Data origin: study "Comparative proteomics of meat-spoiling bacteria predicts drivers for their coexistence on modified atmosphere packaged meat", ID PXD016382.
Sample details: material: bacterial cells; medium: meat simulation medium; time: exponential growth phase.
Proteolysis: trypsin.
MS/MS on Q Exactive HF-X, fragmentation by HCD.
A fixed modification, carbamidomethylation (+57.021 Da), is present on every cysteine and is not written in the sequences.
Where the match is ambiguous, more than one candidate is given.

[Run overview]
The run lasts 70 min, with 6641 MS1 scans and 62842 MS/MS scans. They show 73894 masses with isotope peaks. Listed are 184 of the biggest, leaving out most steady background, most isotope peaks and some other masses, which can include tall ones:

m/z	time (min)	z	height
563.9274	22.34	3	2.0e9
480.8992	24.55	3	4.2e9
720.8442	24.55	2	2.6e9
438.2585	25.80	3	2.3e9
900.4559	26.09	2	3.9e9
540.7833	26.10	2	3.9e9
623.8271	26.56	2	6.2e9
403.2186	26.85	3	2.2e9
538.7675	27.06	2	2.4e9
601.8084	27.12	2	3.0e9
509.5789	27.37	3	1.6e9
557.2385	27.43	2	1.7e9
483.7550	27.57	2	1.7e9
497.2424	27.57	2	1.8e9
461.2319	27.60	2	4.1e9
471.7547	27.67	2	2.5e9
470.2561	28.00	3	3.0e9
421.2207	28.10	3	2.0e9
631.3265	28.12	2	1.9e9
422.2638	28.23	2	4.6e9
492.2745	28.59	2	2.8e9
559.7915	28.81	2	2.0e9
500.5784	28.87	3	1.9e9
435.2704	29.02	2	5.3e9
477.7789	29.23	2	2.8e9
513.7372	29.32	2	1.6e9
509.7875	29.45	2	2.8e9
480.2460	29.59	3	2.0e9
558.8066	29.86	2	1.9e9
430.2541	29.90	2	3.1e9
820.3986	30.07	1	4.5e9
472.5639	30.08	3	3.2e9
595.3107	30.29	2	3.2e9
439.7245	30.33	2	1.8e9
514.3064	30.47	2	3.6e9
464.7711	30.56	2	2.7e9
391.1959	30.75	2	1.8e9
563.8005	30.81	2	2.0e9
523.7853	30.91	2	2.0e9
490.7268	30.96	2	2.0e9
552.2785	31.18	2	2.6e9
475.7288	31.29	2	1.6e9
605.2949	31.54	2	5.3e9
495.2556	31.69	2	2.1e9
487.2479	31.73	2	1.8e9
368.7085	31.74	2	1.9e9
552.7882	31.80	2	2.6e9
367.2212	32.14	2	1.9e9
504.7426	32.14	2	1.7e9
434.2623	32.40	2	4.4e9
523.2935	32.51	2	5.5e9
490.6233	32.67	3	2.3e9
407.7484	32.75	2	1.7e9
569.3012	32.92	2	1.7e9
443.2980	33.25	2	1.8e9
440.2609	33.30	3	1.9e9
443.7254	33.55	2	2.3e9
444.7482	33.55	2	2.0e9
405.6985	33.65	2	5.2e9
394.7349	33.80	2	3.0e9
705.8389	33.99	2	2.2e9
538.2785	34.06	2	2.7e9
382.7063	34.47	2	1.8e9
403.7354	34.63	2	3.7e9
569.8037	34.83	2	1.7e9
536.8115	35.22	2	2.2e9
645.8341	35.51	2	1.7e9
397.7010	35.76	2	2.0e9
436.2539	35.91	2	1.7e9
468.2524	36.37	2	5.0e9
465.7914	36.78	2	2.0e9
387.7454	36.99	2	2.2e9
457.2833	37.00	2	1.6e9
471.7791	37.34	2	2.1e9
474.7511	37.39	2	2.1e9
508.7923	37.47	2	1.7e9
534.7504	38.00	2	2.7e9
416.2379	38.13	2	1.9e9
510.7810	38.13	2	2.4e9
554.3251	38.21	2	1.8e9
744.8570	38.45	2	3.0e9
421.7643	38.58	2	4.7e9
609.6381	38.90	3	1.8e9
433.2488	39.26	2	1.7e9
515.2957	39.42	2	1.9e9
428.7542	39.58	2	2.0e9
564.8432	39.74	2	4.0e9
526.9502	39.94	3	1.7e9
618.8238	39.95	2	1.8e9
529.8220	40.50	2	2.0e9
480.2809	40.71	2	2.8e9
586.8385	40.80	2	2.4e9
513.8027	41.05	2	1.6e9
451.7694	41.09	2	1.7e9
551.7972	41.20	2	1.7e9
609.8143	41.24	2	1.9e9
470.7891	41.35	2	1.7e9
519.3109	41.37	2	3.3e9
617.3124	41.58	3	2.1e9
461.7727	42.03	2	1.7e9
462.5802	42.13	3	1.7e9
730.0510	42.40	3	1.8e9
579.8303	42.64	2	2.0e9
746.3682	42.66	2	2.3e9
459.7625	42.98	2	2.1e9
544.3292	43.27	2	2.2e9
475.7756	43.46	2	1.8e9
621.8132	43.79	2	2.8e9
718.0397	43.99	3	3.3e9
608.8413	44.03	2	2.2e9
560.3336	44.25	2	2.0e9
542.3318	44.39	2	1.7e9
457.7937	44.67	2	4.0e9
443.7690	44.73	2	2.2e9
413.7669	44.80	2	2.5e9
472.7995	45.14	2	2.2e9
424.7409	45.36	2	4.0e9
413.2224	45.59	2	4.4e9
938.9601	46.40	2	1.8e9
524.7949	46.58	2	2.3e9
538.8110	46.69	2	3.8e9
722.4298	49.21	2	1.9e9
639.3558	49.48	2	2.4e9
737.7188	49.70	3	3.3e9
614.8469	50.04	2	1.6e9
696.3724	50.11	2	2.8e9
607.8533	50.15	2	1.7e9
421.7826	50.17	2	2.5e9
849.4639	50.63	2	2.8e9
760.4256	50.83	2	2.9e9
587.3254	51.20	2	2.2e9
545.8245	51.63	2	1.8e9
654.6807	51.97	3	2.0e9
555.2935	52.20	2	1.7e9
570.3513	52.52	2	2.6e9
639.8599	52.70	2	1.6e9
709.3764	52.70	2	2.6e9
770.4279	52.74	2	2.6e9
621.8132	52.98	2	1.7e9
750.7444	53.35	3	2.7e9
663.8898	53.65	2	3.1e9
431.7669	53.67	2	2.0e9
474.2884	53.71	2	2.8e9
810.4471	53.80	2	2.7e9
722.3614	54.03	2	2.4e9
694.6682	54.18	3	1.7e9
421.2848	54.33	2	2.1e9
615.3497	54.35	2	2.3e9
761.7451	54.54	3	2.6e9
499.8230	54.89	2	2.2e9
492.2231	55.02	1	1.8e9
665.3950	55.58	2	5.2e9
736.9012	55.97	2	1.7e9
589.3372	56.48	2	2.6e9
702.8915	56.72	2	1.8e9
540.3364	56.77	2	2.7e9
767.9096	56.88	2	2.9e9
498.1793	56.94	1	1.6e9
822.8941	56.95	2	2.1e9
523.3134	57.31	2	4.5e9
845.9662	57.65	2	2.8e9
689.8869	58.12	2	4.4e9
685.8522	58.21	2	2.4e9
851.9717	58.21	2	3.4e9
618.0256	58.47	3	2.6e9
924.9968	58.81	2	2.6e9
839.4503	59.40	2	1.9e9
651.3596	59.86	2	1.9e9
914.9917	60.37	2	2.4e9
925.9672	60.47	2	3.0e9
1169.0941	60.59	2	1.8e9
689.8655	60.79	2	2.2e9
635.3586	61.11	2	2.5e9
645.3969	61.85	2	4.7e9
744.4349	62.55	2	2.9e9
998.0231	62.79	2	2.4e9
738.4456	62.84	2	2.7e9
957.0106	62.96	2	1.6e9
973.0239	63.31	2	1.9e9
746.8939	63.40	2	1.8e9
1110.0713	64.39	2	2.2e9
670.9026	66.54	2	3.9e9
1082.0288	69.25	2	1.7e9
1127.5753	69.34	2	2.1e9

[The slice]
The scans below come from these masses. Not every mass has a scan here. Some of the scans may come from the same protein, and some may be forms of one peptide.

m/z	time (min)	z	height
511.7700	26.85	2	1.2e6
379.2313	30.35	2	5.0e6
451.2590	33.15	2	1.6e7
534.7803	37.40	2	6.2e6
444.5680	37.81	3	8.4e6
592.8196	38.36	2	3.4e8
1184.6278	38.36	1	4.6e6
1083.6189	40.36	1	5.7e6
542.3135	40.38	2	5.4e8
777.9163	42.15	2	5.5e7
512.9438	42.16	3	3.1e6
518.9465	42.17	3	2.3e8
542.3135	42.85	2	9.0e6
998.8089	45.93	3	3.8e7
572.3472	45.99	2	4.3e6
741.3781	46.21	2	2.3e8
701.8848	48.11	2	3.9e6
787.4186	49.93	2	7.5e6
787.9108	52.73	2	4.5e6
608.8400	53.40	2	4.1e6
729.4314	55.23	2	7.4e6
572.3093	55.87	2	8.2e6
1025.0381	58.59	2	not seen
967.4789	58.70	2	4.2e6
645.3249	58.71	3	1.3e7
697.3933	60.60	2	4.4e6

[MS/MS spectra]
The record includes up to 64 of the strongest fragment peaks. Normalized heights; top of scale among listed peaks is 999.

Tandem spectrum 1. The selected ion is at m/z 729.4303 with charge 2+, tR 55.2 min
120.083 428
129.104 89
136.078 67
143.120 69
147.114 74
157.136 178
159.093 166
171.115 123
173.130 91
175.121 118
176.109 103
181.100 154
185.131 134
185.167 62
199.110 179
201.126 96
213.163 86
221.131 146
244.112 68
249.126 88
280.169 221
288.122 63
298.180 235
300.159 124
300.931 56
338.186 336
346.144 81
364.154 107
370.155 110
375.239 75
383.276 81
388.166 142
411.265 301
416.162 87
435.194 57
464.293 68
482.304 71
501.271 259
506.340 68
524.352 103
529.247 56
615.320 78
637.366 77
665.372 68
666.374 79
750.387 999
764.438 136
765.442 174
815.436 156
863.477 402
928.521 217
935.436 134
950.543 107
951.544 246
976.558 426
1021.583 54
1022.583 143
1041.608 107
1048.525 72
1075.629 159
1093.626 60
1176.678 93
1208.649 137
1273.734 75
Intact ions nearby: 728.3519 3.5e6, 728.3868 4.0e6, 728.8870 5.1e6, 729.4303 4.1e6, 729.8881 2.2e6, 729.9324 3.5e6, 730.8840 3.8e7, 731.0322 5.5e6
Sequence: IAPTVLLPYDTVR
Probability: 99%
From: ABC transporter substrate-binding protein (RAK27_10625, A0AAW9JRJ4)
Interpreted peaks: 175.121 y1; 375.239 y3; 750.387 y6; 863.477 y7; 976.558 y8; 1075.629 y9; 1176.678 y10; 1273.734 y11; 637.366 y11²⁺; 185.131 b2; 482.304 b5; 464.293 b5-H2O; 157.136 a2; 280.169 int PTV-H2O; 298.180 int PTV; 411.265 int PTVL; 524.352 int PTVLL; 136.078 immonium Y
Looks chimeric with: FTDAASVVIVDYR [z=2] - 249.126 b2; 338.186 y2; 364.154 b3; 435.194 b4; 665.372 y5; 764.438 y6; 950.543 y8; 1021.583 y9

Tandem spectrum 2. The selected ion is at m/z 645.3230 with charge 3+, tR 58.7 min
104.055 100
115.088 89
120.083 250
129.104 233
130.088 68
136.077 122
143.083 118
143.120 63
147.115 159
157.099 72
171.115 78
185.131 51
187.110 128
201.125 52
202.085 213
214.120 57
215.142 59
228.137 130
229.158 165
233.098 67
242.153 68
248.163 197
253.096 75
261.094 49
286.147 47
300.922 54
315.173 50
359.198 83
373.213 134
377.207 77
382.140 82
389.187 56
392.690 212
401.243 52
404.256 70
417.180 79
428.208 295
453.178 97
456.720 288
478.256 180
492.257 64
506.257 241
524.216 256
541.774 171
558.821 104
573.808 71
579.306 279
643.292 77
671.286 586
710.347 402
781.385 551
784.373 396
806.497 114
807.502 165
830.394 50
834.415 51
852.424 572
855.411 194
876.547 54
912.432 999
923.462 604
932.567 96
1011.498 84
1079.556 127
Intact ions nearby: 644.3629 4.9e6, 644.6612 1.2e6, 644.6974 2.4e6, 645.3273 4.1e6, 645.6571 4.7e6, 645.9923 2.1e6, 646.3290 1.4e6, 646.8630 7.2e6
Sequence: DHEAAFLAGVAAAMTTETK
Probability: 99%
From: BMP family protein (RAK27_09345, A0AAW9JQV6)
Interpreted peaks: 147.115 y1; 248.163 y2; 377.207 y3; 478.256 y4; 579.306 y5; 710.347 y6; 781.385 y7; 852.424 y8; 923.462 y9; 1079.556 y11; 253.096 b2; 382.140 b3; 453.178 b4; 524.216 b5; 671.286 b6; 784.373 b7; 392.690 b7²⁺; 855.411 b8; 428.208 b8²⁺; 912.432 b9; 456.720 b9²⁺; 1011.498 b10; 506.257 b10²⁺; 541.774 b11²⁺; 129.104 y1-H2O; 130.088 y1-NH3; 359.198 y3-H2O; 834.415 y8-H2O; 643.292 a6; 115.088 int AA-CO; 143.083 int AA; 143.120 int VA-CO; 157.099 int GV; 171.115 int VA; 185.131 int LA; 214.120 int AAA; 228.137 int AGV; 233.098 int MT; 242.153 int LAG; 104.055 immonium M; 120.083 immonium F

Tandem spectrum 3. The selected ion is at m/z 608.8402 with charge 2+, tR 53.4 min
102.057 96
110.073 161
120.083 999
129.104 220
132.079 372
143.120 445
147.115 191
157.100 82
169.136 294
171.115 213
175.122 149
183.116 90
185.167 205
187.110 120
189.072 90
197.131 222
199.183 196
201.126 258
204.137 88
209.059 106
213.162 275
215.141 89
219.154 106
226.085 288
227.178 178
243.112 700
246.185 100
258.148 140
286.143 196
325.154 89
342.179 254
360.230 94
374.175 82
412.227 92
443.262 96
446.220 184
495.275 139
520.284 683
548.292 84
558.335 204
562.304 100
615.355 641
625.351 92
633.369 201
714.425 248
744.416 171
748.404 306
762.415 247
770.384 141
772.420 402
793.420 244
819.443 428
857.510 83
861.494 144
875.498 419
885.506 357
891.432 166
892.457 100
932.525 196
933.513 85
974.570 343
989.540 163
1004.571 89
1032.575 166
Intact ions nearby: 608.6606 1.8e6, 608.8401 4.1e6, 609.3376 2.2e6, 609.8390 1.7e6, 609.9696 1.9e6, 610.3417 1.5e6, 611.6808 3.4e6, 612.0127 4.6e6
Sequence: NQVIELPFEK
Probability: 99%
From: ABC transporter substrate-binding protein (RAK27_10625, A0AAW9JRJ4)
Interpreted peaks: 147.115 y1; 520.284 y4; 633.369 y5; 762.415 y6; 875.498 y7; 974.570 y8; 243.112 b2; 342.179 b3; 129.104 y1-H2O; 258.148 y2-H2O; 615.355 y5-H2O; 226.085 b2-NH3; 325.154 b3-NH3; 374.175 int PFE; 102.057 immonium E; 120.083 immonium F

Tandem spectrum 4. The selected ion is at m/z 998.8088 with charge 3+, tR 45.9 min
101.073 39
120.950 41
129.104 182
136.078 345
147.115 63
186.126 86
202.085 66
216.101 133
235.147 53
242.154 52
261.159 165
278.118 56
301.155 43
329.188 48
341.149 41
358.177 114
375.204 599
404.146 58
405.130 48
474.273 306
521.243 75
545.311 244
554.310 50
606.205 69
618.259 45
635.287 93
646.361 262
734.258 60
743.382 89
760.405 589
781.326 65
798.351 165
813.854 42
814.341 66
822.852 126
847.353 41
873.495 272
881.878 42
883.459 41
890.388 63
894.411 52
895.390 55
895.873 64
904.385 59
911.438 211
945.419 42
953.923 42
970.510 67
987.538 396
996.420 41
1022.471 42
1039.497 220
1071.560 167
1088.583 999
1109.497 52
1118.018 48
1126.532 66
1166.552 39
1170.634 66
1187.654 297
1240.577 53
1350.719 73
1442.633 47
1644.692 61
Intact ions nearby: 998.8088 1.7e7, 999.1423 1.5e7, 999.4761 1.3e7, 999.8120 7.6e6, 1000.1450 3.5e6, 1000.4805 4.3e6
Sequence: GKDGYNYLQSNSDSDYVTNLNTAVNNK
Probability: 99%
From: BMP family protein (RAK27_09345, A0AAW9JQV6)
Interpreted peaks: 147.115 y1; 261.159 y2; 375.204 y3; 474.273 y4; 545.311 y5; 646.361 y6; 760.405 y7; 873.495 y8; 987.538 y9; 1088.583 y10; 1187.654 y11; 1350.719 y12; 186.126 b2; 301.155 b3; 358.177 b4; 521.243 b5; 635.287 b6; 798.351 b7; 911.438 b8; 1039.497 b9; 1126.532 b10; 1240.577 b11; 1442.633 b13; 1644.692 b15; 822.852 b15²⁺; 904.385 b16²⁺; 953.923 b17²⁺; 1118.018 b20²⁺; 129.104 y1-H2O; 743.382 y7-NH3; 970.510 y9-NH3; 1071.560 y10-NH3; 1170.634 y11-NH3; 341.149 b4-NH3; 618.259 b6-NH3; 781.326 b7-NH3; 894.411 b8-NH3; 1022.471 b9-NH3; 1109.497 b10-NH3; 813.854 b15-H2O²⁺; 814.341 b15-NH3²⁺; 895.873 b16-NH3²⁺; 202.085 int SN; 216.101 int QS; 242.154 int LQ; 278.118 int YN; 329.188 int LQS; 404.146 int SNSD; 405.130 int SDSD; 101.073 immonium Q; 136.078 immonium Y

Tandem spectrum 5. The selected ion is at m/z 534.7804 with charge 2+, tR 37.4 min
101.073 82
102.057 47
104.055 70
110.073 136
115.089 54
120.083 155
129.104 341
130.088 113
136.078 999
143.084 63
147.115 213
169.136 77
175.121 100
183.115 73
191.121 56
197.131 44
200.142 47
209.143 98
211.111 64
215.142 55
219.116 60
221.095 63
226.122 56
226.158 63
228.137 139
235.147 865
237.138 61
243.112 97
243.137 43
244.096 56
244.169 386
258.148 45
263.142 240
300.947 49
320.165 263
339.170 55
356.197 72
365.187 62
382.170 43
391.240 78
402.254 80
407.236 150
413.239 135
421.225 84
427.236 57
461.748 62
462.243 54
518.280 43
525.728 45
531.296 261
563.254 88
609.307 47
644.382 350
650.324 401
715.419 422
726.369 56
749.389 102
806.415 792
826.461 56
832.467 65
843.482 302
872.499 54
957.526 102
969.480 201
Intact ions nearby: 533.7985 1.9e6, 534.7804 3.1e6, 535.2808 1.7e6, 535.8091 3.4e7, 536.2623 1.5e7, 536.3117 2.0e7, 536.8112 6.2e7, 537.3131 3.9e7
Sequence: VYGVGADYPK
Probability: 99%
From: GH25 family lysozyme (RAK27_16715, A0AAW9JUR5)
Interpreted peaks: 147.115 y1; 244.169 y2; 407.236 y3; 650.324 y6; 749.389 y7; 806.415 y8; 969.480 y9; 263.142 b2; 320.165 b3; 129.104 y1-H2O; 130.088 y1-NH3; 226.158 y2-H2O; 235.147 a2; 221.095 int YG; 228.137 int VGA; 244.096 int GAD; 136.078 immonium Y

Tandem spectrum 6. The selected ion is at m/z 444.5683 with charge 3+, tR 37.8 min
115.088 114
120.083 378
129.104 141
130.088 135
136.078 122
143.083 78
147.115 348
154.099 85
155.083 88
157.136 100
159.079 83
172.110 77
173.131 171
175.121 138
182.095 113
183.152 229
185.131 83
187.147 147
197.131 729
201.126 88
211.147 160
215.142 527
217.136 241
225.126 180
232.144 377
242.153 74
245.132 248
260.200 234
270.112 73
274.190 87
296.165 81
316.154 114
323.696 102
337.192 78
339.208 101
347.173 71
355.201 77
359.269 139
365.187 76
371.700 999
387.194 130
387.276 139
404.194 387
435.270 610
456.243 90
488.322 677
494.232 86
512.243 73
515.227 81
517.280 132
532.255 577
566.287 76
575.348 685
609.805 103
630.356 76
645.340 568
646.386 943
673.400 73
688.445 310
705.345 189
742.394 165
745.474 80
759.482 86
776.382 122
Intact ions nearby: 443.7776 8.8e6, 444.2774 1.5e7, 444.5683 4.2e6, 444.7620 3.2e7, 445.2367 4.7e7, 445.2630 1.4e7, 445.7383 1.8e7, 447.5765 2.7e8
Sequence: LSGYSGHLDLNR
Probability: 90%
From: GH25 family lysozyme (RAK27_16715, A0AAW9JUR5)
Interpreted peaks: 175.121 y1; 517.280 y4; 456.243 y8²⁺; 566.287 y10²⁺; 609.805 y11²⁺; 201.126 b2; 173.131 a2; 136.078 immonium Y
Looks chimeric with: QASITIVR [z=2] - 274.190 y2; 387.276 y3; 488.322 y4; 688.445 y6; 759.482 y7

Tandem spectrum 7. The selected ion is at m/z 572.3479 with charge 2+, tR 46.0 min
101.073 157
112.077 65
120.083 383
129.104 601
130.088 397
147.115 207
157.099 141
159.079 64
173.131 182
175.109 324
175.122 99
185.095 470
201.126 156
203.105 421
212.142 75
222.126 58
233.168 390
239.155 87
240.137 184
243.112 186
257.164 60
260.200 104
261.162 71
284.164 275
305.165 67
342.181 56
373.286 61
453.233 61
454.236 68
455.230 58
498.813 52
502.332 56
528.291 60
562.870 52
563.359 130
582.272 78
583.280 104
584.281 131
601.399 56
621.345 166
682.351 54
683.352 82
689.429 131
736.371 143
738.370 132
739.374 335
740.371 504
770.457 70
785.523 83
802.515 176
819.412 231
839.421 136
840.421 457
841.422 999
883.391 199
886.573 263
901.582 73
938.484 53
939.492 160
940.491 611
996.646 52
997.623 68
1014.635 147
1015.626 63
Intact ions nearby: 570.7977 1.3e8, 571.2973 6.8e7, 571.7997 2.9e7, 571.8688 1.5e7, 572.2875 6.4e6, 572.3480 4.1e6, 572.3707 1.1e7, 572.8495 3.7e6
Sequence: GGQVLTTGLGLK
Probability: 90%
From: ABC transporter substrate-binding protein (RAK27_10625, A0AAW9JRJ4)
Interpreted peaks: 147.115 y1; 260.200 y2; 689.429 y7; 802.515 y8; 901.582 y9; 243.112 b3; 342.181 b4; 129.104 y1-H2O; 130.088 y1-NH3; 101.073 immonium Q

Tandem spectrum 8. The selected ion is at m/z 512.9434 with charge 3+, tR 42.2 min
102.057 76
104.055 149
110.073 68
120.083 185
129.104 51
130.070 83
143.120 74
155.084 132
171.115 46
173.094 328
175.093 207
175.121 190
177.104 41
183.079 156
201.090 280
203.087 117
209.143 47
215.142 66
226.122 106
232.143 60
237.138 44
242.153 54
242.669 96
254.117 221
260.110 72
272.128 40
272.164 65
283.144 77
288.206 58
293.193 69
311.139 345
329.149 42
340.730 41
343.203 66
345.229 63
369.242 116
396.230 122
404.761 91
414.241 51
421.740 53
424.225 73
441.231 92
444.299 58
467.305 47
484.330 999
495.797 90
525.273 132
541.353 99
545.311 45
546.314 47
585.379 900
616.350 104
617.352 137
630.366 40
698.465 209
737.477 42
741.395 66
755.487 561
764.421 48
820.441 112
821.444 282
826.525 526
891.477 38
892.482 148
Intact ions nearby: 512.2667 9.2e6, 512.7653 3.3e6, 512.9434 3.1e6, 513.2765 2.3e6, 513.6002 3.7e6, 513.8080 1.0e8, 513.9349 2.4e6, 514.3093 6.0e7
Sequence: HVGFIGGQE(-h2o)GEVIGR
Probability: 35%
From: BMP family protein (RAK27_09345, A0AAW9JQV6), if the peptide is right
Interpreted peaks: 175.121 y1; 232.143 y2; 345.229 y3; 444.299 y4; 630.366 y6; 741.395 y7; 237.138 b2; 441.231 b4; 209.143 a2; 102.057 immonium E; 110.073 immonium H; 120.083 immonium F

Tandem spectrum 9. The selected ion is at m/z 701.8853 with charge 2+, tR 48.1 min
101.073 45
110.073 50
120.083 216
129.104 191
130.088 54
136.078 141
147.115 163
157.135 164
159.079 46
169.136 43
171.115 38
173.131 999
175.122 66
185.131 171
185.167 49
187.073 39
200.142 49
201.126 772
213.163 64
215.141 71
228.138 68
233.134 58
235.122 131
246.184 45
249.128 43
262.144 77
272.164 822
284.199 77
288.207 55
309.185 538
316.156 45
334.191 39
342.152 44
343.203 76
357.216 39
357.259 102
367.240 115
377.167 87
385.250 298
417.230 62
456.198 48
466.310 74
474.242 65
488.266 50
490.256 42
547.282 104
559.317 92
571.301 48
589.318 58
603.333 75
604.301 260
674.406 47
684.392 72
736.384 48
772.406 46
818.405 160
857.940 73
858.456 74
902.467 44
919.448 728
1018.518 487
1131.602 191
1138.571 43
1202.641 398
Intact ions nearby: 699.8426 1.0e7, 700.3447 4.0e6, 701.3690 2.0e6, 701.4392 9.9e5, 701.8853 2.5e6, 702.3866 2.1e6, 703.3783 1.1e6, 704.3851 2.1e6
Sequence: TVALVTDVGGIDDK
Probability: 99%
From: BMP family protein (RAK27_09345, A0AAW9JQV6)
Interpreted peaks: 147.115 y1; 262.144 y2; 490.256 y4; 547.282 y5; 604.301 y6; 818.405 y8; 919.448 y9; 1018.518 y10; 1131.602 y11; 1202.641 y12; 201.126 b2; 272.164 b3; 385.250 b4; 129.104 y1-H2O; 130.088 y1-NH3; 367.240 b4-H2O; 466.310 b5-H2O; 173.131 a2; 157.135 int AL-CO; 171.115 int VA; 185.131 int AL; 185.167 int LV-CO; 213.163 int LV; 228.138 int GGI; 284.199 int VAL; 316.156 int VTD

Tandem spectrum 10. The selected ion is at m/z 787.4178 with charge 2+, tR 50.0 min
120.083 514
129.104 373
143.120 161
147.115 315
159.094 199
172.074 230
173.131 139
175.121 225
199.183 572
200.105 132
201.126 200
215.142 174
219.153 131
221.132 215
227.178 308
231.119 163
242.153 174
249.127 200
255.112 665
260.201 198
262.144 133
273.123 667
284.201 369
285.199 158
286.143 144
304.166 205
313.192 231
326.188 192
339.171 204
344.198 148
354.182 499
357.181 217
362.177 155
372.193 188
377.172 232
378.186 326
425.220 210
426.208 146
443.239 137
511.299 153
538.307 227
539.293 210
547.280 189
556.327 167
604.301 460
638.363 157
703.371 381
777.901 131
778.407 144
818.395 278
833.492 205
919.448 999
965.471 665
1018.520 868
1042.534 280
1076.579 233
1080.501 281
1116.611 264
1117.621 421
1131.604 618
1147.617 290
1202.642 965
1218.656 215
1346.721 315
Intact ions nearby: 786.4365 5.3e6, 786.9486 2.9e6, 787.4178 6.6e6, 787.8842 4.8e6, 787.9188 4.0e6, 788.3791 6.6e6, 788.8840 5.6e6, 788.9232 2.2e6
Compared with scan 9, the neutral mass is about 171.07 Da heavier. Recurring here: scan 9's y2, y5, y6, y8, y9, y10, y11 and y12. Moved by the same mass: that scan's b2 to 372.193 (b4 here).
Sequence: GNTVALVTDVGGIDDK
Probability: 99%
From: BMP family protein (RAK27_09345, A0AAW9JQV6)
Interpreted peaks: 147.115 y1; 262.144 y2; 377.172 y3; 547.280 y5; 604.301 y6; 703.371 y7; 818.395 y8; 919.448 y9; 1018.520 y10; 1131.604 y11; 1202.642 y12; 172.074 b2; 273.123 b3; 372.193 b4; 129.104 y1-H2O; 255.112 b3-H2O; 354.182 b4-H2O; 425.220 b5-H2O; 426.208 b5-NH3; 538.307 b6-H2O; 539.293 b6-NH3; 638.363 b7-NH3; 344.198 a4; 778.407 parent-H2O²⁺; 173.131 int TV-CO; 201.126 int TV; 284.201 int VAL; 286.143 int GID

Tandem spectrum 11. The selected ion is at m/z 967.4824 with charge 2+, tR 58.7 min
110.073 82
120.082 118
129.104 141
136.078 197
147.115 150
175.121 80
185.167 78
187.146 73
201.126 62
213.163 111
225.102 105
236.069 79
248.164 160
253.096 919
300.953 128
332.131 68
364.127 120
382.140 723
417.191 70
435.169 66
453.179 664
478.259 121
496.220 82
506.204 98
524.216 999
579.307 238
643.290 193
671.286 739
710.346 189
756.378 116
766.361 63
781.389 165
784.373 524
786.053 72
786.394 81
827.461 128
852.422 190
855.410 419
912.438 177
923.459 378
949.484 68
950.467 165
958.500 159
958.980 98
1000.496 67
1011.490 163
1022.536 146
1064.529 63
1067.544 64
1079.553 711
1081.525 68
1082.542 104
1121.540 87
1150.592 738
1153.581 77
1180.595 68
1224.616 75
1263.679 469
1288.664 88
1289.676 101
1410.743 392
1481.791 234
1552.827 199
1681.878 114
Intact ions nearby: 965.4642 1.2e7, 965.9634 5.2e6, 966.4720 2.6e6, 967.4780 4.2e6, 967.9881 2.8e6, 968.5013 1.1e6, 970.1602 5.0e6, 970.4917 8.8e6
The same neutral mass as scan 2, at another charge and at about the same time. Shared peaks include scan 2's y2, y4, y5, y6, y7, y8, y9 and y11.
Sequence: DHEAAFLAGVAAAMTTETK
Probability: 99%
From: BMP family protein (RAK27_09345, A0AAW9JQV6)
Interpreted peaks: 147.115 y1; 248.164 y2; 478.259 y4; 579.307 y5; 710.346 y6; 781.389 y7; 852.422 y8; 923.459 y9; 1022.536 y10; 1079.553 y11; 1150.592 y12; 1263.679 y13; 1410.743 y14; 1481.791 y15; 1552.827 y16; 1681.878 y17; 253.096 b2; 382.140 b3; 453.179 b4; 524.216 b5; 671.286 b6; 784.373 b7; 855.410 b8; 912.438 b9; 1082.542 b11; 1153.581 b12; 1224.616 b13; 129.104 y1-H2O; 364.127 b3-H2O; 435.169 b4-H2O; 506.204 b5-H2O; 766.361 b7-H2O; 1064.529 b11-H2O; 225.102 a2; 496.220 a5; 643.290 a6; 756.378 a7; 110.073 immonium H; 120.082 immonium F

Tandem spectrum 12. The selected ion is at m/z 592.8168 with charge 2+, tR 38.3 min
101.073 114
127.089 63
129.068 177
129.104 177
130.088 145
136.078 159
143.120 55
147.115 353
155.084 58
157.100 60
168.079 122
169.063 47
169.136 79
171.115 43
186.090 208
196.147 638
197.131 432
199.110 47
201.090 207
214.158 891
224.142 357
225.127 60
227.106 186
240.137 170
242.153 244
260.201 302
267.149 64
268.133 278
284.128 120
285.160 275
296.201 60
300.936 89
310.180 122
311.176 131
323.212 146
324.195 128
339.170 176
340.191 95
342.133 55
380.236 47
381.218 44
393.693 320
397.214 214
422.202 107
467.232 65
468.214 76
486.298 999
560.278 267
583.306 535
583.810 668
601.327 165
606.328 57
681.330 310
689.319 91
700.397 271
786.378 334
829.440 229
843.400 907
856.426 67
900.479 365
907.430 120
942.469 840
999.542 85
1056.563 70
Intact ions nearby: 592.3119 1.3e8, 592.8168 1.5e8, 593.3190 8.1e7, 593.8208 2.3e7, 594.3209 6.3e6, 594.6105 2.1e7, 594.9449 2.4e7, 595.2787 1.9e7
Sequence: QGVAEVDPEIK
Probability: 90%
From: BMP family protein (RAK27_09345, A0AAW9JQV6)
Interpreted peaks: 147.115 y1; 260.201 y2; 486.298 y4; 601.327 y5; 700.397 y6; 829.440 y7; 900.479 y8; 999.542 y9; 1056.563 y10; 186.090 b2; 285.160 b3; 129.104 y1-H2O; 130.088 y1-NH3; 168.079 b2-H2O; 169.063 b2-NH3; 267.149 b3-H2O; 268.133 b3-NH3; 339.170 b4-NH3; 467.232 b5-H2O; 468.214 b5-NH3; 681.330 b7-H2O; 907.430 b9-H2O; 101.073 a1; 583.810 parent-H2O²⁺; 143.120 int VA-CO; 157.100 int GV; 171.115 int VA; 199.110 int PE-CO; 201.090 int AE; 227.106 int PE; 340.191 int PEI; 342.133 int DPE
Looks chimeric with: QIVGPEYSYK [z=2] - 242.153 b2; 310.180 y2; 397.214 y3; 560.278 y4; 689.319 y5; 786.378 y6; 843.400 y7; 942.469 y8

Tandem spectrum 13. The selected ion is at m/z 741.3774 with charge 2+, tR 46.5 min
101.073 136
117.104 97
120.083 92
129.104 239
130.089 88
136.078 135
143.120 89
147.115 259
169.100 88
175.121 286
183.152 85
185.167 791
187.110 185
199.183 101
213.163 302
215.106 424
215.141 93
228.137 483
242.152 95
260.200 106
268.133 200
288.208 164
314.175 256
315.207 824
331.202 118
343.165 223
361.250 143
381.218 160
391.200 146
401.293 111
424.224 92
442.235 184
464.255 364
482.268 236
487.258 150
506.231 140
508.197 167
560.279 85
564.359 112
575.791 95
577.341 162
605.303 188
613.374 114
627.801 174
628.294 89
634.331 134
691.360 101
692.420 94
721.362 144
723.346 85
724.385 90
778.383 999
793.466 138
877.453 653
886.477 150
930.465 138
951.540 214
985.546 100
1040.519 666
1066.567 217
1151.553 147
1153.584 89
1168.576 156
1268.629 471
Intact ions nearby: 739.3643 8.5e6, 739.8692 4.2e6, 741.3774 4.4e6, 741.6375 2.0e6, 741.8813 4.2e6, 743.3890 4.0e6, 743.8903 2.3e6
Sequence: VDVQYVGSFGDPAK
Probability: 99%
From: BMP family protein (RAK27_09345, A0AAW9JQV6)
Interpreted peaks: 147.115 y1; 315.207 y3; 487.258 y5; 634.331 y6; 721.362 y7; 778.383 y8; 877.453 y9; 1040.519 y10; 1168.576 y11; 215.106 b2; 314.175 b3; 442.235 b4; 605.303 b5; 129.104 y1-H2O; 130.089 y1-NH3; 1151.553 y11-NH3; 575.791 y11-H2O²⁺; 424.224 b4-H2O; 187.110 a2; 169.100 int PA; 228.137 int VQ; 343.165 int DVQ; 391.200 int VQY; 506.231 int DVQY; 101.073 immonium Q; 120.083 immonium F; 136.078 immonium Y

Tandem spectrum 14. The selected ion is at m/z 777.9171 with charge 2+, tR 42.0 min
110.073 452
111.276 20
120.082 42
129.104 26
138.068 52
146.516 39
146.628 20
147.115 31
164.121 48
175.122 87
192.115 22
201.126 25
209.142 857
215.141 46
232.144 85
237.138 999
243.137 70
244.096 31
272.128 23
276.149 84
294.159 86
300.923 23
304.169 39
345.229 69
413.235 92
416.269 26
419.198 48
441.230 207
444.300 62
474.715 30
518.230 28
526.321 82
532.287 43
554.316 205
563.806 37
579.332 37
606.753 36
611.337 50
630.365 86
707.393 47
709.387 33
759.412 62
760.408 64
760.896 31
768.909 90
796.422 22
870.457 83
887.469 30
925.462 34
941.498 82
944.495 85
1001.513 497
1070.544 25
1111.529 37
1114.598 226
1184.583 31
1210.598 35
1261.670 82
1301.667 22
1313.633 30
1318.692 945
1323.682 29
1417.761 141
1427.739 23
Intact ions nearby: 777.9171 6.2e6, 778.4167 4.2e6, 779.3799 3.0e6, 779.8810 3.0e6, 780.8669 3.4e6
Sequence: HVGFIGGQEGEVIGR
Probability: 99%
From: BMP family protein (RAK27_09345, A0AAW9JQV6)
Interpreted peaks: 175.122 y1; 232.144 y2; 345.229 y3; 444.300 y4; 630.365 y6; 759.412 y7; 887.469 y8; 944.495 y9; 1001.513 y10; 1114.598 y11; 1261.670 y12; 1318.692 y13; 1417.761 y14; 709.387 y14²⁺; 237.138 b2; 294.159 b3; 441.230 b4; 554.316 b5; 611.337 b6; 796.422 b8; 925.462 b9; 1111.529 b11; 1210.598 b12; 1323.682 b13; 1301.667 y13-NH3; 276.149 b3-H2O; 209.142 a2; 413.235 a4; 526.321 a5; 768.909 parent-H2O²⁺; 304.169 int VGF; 110.073 immonium H; 120.082 immonium F

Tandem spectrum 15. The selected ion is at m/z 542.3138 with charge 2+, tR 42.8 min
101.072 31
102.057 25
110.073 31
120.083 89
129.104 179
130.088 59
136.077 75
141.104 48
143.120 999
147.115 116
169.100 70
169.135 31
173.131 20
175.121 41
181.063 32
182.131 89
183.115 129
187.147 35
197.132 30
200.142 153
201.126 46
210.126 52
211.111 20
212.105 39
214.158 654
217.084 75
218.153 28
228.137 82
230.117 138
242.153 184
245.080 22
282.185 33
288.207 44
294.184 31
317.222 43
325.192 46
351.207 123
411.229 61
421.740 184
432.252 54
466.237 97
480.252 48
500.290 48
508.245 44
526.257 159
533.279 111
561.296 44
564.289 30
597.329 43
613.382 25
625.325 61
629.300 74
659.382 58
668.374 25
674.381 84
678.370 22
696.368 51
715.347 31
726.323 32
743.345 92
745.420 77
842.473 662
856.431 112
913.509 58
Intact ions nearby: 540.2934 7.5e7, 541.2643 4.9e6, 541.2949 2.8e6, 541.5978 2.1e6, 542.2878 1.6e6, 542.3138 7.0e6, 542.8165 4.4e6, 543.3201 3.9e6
Sequence: LQPALEDVAK
Probability: 99%
From: BMP family protein (RAK27_09345, A0AAW9JQV6)
Interpreted peaks: 147.115 y1; 218.153 y2; 317.222 y3; 432.252 y4; 561.296 y5; 674.381 y6; 745.420 y7; 842.473 y8; 421.740 y8²⁺; 242.153 b2; 129.104 y1-H2O; 130.088 y1-NH3; 200.142 y2-H2O; 201.126 y2-NH3; 214.158 a2; 282.185 int PAL; 411.229 int PALE; 526.257 int PALED; 625.325 int PALEDV; 101.072 immonium Q; 102.057 immonium E

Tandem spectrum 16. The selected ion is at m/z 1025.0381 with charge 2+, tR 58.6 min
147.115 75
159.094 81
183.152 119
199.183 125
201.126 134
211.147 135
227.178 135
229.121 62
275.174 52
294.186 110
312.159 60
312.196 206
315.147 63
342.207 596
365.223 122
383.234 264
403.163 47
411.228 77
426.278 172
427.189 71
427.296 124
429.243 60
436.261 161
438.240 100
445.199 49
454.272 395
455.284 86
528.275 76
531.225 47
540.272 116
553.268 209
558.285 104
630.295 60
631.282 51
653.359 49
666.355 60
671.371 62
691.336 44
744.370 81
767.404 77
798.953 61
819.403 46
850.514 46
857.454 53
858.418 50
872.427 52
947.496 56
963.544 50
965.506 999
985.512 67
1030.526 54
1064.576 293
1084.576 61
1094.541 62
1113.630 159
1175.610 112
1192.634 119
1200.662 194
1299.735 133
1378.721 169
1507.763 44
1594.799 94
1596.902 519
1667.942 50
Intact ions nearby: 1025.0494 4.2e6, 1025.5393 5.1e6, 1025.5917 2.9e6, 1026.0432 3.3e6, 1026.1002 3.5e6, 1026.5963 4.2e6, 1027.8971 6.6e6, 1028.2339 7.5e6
Sequence: ILDISEWQVPTTIDYQK
Probability: 90%
From: GH25 family lysozyme (RAK27_16715, A0AAW9JUR5)
Interpreted peaks: 147.115 y1; 275.174 y2; 438.240 y3; 553.268 y4; 666.355 y5; 767.404 y6; 965.506 y8; 1064.576 y9; 1192.634 y10; 1378.721 y11; 1507.763 y12; 1594.799 y13; 227.178 b2; 342.207 b3; 671.371 b6; 857.454 b7; 985.512 b8; 1084.576 b9; 947.496 y8-H2O; 1175.610 y10-NH3; 653.359 b6-H2O; 199.183 a2; 201.126 int IS; 229.121 int LD; 315.147 int WQ; 403.163 int SEW; 429.243 int LDIS; 445.199 int DISE; 528.275 int PTTID; 531.225 int SEWQ; 691.336 int PTTIDY; 159.094 immonium W

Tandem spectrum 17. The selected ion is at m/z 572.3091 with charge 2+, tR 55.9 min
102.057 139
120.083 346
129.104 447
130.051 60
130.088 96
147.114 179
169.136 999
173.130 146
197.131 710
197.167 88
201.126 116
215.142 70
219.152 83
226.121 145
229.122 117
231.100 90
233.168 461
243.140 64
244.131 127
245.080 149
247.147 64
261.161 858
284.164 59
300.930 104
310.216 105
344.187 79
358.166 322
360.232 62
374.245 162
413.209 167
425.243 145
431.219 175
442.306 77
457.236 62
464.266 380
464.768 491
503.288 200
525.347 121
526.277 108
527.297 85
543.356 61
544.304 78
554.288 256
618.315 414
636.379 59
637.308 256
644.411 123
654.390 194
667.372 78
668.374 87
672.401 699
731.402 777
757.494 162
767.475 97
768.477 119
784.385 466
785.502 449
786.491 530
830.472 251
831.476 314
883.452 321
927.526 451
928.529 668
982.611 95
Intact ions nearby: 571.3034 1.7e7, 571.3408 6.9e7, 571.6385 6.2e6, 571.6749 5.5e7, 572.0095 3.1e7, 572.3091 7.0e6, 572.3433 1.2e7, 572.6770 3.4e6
Sequence: LFVFGSNFGR
Probability: 90%
From: ABC transporter substrate-binding protein (RAK27_10625, A0AAW9JRJ4)
Interpreted peaks: 637.308 y6; 784.385 y7; 883.452 y8; 261.161 b2; 360.232 b3; 233.168 a2; 120.083 immonium F

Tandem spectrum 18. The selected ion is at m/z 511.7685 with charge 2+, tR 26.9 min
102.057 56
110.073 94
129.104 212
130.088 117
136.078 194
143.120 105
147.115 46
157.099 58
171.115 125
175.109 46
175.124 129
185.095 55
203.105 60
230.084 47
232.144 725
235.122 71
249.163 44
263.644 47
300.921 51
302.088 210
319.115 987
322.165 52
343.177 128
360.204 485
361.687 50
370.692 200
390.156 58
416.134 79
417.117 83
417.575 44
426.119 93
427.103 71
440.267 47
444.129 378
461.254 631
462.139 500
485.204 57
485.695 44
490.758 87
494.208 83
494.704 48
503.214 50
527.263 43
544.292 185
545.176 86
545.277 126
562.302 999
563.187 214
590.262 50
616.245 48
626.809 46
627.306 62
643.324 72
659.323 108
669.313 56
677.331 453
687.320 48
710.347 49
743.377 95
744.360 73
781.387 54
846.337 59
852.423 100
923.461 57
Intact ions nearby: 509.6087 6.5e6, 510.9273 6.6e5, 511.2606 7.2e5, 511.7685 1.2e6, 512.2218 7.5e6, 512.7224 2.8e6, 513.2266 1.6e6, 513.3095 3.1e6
Against scan 2, the neutral mass is about 911.42 Da lighter. Recurring here: scan 2's y1, y6, y7, y8 and y9.
Sequence: VAAAMTTETK
Probability: 90%
From: BMP family protein (RAK27_09345, A0AAW9JQV6)
Interpreted peaks: 147.115 y1; 710.347 y6; 781.387 y7; 852.423 y8; 923.461 y9; 171.115 b2; 545.277 b6; 129.104 y1-H2O; 130.088 y1-NH3; 143.120 a2; 102.057 immonium E

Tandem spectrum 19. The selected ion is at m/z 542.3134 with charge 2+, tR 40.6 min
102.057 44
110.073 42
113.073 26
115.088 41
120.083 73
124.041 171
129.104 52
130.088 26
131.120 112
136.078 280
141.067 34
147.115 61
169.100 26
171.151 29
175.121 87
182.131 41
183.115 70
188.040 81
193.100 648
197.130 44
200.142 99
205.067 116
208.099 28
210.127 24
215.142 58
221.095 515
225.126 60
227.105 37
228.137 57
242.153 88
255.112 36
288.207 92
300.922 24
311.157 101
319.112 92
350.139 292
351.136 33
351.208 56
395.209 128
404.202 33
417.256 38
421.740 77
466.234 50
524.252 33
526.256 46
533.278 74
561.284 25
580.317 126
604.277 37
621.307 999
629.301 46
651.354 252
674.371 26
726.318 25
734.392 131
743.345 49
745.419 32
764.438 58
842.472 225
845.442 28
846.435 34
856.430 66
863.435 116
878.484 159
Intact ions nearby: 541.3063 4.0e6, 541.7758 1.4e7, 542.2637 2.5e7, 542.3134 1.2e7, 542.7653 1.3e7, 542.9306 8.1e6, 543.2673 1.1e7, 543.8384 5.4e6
Same precursor as scan 15, but 2 min earlier. Shared peaks include scan 15's b2, y1, y7, y8 and y8²⁺.
Sequence: LQPALEDVAK
Probability: 90%
From: BMP family protein (RAK27_09345, A0AAW9JQV6)
Interpreted peaks: 147.115 y1; 745.419 y7; 842.472 y8; 421.740 y8²⁺; 242.153 b2; 129.104 y1-H2O; 130.088 y1-NH3; 200.142 y2-H2O; 225.126 b2-NH3; 102.057 immonium E
Looks chimeric with: GM(ox)NLAYELR [z=2] - 175.121 y1; 205.067 b2; 288.207 y2; 319.112 b3; 580.317 y4; 651.354 y5; 764.438 y6; 878.484 y7

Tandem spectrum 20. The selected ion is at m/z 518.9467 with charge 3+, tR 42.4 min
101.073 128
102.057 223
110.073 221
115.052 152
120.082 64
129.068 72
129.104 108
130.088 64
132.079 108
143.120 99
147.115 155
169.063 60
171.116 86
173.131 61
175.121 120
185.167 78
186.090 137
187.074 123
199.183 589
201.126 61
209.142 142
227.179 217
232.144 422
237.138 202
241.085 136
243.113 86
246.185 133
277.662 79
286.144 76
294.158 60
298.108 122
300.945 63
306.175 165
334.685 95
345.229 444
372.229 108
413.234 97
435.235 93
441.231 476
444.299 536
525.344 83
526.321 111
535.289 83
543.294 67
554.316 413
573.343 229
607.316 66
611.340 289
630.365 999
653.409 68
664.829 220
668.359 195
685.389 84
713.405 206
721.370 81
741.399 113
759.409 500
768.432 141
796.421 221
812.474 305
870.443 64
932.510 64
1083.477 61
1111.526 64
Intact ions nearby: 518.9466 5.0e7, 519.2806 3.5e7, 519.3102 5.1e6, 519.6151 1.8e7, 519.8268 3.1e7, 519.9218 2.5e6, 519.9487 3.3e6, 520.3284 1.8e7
Same neutral mass as scan 14, at another charge and at about the same time. The peaks in common include that scan's b8, b11, y1, y2, y3, y4, y6 and y7.
Sequence: HVGFIGGQEGEVIGR
Probability: 99%
From: BMP family protein (RAK27_09345, A0AAW9JQV6)
Interpreted peaks: 175.121 y1; 232.144 y2; 345.229 y3; 444.299 y4; 573.343 y5; 630.365 y6; 759.409 y7; 237.138 b2; 294.158 b3; 441.231 b4; 554.316 b5; 277.662 b5²⁺; 611.340 b6; 306.175 b6²⁺; 668.359 b7; 334.685 b7²⁺; 796.421 b8; 1111.526 b11; 741.399 y7-H2O; 870.443 y8-NH3; 435.235 y8-H2O²⁺; 209.142 a2; 413.234 a4; 526.321 a5; 115.052 int GG; 143.120 int IG-CO; 169.063 int EG-H2O; 171.116 int IG; 186.090 int GQ; 187.074 int EG; 243.113 int GGQ; 286.144 int GEV; 101.073 immonium Q; 102.057 immonium E; 110.073 immonium H; 120.082 immonium F

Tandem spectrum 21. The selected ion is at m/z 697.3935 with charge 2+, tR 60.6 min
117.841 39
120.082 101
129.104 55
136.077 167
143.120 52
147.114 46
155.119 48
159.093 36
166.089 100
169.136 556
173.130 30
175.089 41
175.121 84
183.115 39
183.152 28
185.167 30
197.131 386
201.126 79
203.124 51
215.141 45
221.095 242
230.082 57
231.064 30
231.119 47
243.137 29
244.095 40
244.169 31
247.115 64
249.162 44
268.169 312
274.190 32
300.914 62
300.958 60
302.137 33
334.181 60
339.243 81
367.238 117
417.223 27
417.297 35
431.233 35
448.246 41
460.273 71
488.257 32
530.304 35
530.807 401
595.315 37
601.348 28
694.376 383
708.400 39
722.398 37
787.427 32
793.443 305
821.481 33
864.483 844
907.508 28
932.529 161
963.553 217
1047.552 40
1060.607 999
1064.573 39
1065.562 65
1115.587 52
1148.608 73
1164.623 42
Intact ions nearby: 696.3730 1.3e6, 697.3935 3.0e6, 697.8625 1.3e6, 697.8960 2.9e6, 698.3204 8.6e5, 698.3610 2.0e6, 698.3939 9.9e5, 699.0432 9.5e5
Sequence: YGIPVAVYAWVR
Probability: 99%
From: GH25 family lysozyme (RAK27_16715, A0AAW9JUR5)
Interpreted peaks: 175.121 y1; 274.190 y2; 460.273 y3; 694.376 y5; 793.443 y6; 864.483 y7; 963.553 y8; 1060.607 y9; 530.807 y9²⁺; 221.095 b2; 334.181 b3; 431.233 b4; 530.304 b5; 601.348 b6; 169.136 int PV-CO; 197.131 int PV; 268.169 int GIP; 367.238 int GIPV; 136.077 immonium Y; 159.093 immonium W

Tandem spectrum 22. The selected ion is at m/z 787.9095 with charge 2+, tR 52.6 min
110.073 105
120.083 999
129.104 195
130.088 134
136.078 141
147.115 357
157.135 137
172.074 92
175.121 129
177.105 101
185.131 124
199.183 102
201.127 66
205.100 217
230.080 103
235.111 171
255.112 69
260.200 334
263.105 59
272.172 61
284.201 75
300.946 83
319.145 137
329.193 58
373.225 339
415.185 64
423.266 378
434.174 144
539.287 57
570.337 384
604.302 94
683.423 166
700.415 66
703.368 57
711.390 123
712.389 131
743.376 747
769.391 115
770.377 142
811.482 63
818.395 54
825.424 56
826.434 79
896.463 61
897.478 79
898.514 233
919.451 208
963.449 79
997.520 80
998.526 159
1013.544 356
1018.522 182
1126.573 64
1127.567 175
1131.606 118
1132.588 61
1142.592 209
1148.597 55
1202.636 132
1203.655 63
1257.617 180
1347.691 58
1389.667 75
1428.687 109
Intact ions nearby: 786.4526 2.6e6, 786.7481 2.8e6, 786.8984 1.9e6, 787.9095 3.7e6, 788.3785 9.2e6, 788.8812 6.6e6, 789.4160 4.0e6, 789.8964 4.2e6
Sequence: GNTVALVTDVGGIDDK as its M+1 isotope
Probability: 25%
Competing matches: GN(deam)TVALVTDVGGIDDK (15%)
The extra dalton could be deamidation or an isotope peak.
From: BMP family protein (RAK27_09345, A0AAW9JQV6), if the peptide is right
Interpreted peaks (first sequence): 147.115 y1; 604.302 y6; 703.368 y7; 818.395 y8; 919.451 y9; 1018.522 y10; 1131.606 y11; 1202.636 y12; 172.074 b2; 129.104 y1-H2O; 130.088 y1-NH3; 255.112 b3-H2O; 539.287 b6-NH3

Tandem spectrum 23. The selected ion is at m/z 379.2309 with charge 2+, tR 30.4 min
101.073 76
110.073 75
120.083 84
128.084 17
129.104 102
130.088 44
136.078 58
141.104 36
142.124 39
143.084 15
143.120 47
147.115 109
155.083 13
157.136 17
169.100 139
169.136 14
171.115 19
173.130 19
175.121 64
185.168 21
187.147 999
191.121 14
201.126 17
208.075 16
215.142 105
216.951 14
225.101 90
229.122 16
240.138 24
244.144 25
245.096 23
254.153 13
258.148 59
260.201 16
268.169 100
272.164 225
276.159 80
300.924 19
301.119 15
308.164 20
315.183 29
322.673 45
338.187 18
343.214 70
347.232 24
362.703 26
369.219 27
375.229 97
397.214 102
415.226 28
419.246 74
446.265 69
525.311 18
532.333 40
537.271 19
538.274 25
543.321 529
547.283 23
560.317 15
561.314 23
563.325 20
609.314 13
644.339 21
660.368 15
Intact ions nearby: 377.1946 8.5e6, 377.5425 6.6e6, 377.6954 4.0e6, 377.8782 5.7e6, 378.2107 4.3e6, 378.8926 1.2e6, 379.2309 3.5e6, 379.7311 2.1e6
Sequence: TIPAVEK
Probability: 98%
From: ABC transporter substrate-binding protein (RAK27_10625, A0AAW9JRJ4)
Interpreted peaks: 147.115 y1; 276.159 y2; 375.229 y3; 446.265 y4; 543.321 y5; 272.164 y5²⁺; 215.142 b2; 129.104 y1-H2O; 130.088 y1-NH3; 258.148 y2-H2O; 525.311 y5-H2O; 187.147 a2; 141.104 int PA-CO; 143.120 int AV-CO; 169.100 int PA; 171.115 int AV; 201.126 int VE-CO; 229.122 int VE; 268.169 int PAV; 397.214 int PAVE

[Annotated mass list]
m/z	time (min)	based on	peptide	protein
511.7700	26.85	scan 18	VAAAMTTETK	BMP family protein (A0AAW9JQV6)
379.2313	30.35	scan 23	TIPAVEK	ABC transporter substrate-binding protein (A0AAW9JRJ4)
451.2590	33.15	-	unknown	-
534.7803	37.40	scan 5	VYGVGADYPK	GH25 family lysozyme (A0AAW9JUR5)
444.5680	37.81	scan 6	LSGYSGHLDLNR	GH25 family lysozyme (A0AAW9JUR5)
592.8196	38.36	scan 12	QGVAEVDPEIK	BMP family protein (A0AAW9JQV6)
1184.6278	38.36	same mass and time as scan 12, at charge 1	QGVAEVDPEIK	BMP family protein (A0AAW9JQV6)
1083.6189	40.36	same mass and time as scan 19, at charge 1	LQPALEDVAK	BMP family protein (A0AAW9JQV6)
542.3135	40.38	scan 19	LQPALEDVAK	BMP family protein (A0AAW9JQV6)
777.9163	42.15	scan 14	HVGFIGGQEGEVIGR	BMP family protein (A0AAW9JQV6)
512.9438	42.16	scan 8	HVGFIGGQE(-h2o)GEVIGR (only a guess)	BMP family protein (A0AAW9JQV6), if the peptide is right
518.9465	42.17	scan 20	HVGFIGGQEGEVIGR	BMP family protein (A0AAW9JQV6)
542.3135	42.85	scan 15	LQPALEDVAK	BMP family protein (A0AAW9JQV6)
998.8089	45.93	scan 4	GKDGYNYLQSNSDSDYVTNLNTAVNNK	BMP family protein (A0AAW9JQV6)
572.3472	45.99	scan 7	GGQVLTTGLGLK	ABC transporter substrate-binding protein (A0AAW9JRJ4)
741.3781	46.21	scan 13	VDVQYVGSFGDPAK	BMP family protein (A0AAW9JQV6)
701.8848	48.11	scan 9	TVALVTDVGGIDDK	BMP family protein (A0AAW9JQV6)
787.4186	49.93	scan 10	GNTVALVTDVGGIDDK	BMP family protein (A0AAW9JQV6)
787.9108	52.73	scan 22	GNTVALVTDVGGIDDK as its M+1 isotope (only a guess)	BMP family protein (A0AAW9JQV6), if the peptide is right
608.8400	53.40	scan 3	NQVIELPFEK	ABC transporter substrate-binding protein (A0AAW9JRJ4)
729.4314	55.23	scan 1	IAPTVLLPYDTVR	ABC transporter substrate-binding protein (A0AAW9JRJ4)
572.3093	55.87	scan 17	LFVFGSNFGR	ABC transporter substrate-binding protein (A0AAW9JRJ4)
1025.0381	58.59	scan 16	ILDISEWQVPTTIDYQK	GH25 family lysozyme (A0AAW9JUR5)
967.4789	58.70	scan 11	DHEAAFLAGVAAAMTTETK	BMP family protein (A0AAW9JQV6)
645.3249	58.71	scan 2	DHEAAFLAGVAAAMTTETK	BMP family protein (A0AAW9JQV6)
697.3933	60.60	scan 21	YGIPVAVYAWVR	GH25 family lysozyme (A0AAW9JUR5)

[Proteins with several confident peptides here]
- Scans 1, 3, 7, 17 and 23: 5 peptides of ABC transporter substrate-binding protein (RAK27_10625, A0AAW9JRJ4). These scans cover residues 130-142, 200-221 and 277-293 of its 318 residues.
- Scans 2, 4, 9, 10, 11, 12, 13, 14, 15, 18, 19 and 20: 9 peptides of BMP family protein (RAK27_09345, A0AAW9JQV6). These scans cover residues 40-55, 77-103, 114-123, 150-183 and 190-214 of its 354 residues. Scans 8 and 22 may belong here too.
- Scans 5, 6, 16 and 21: 4 peptides of GH25 family lysozyme (RAK27_16715, A0AAW9JUR5). These scans cover residues 4-20, 53-64, 174-185 and 302-311 of its 331 residues.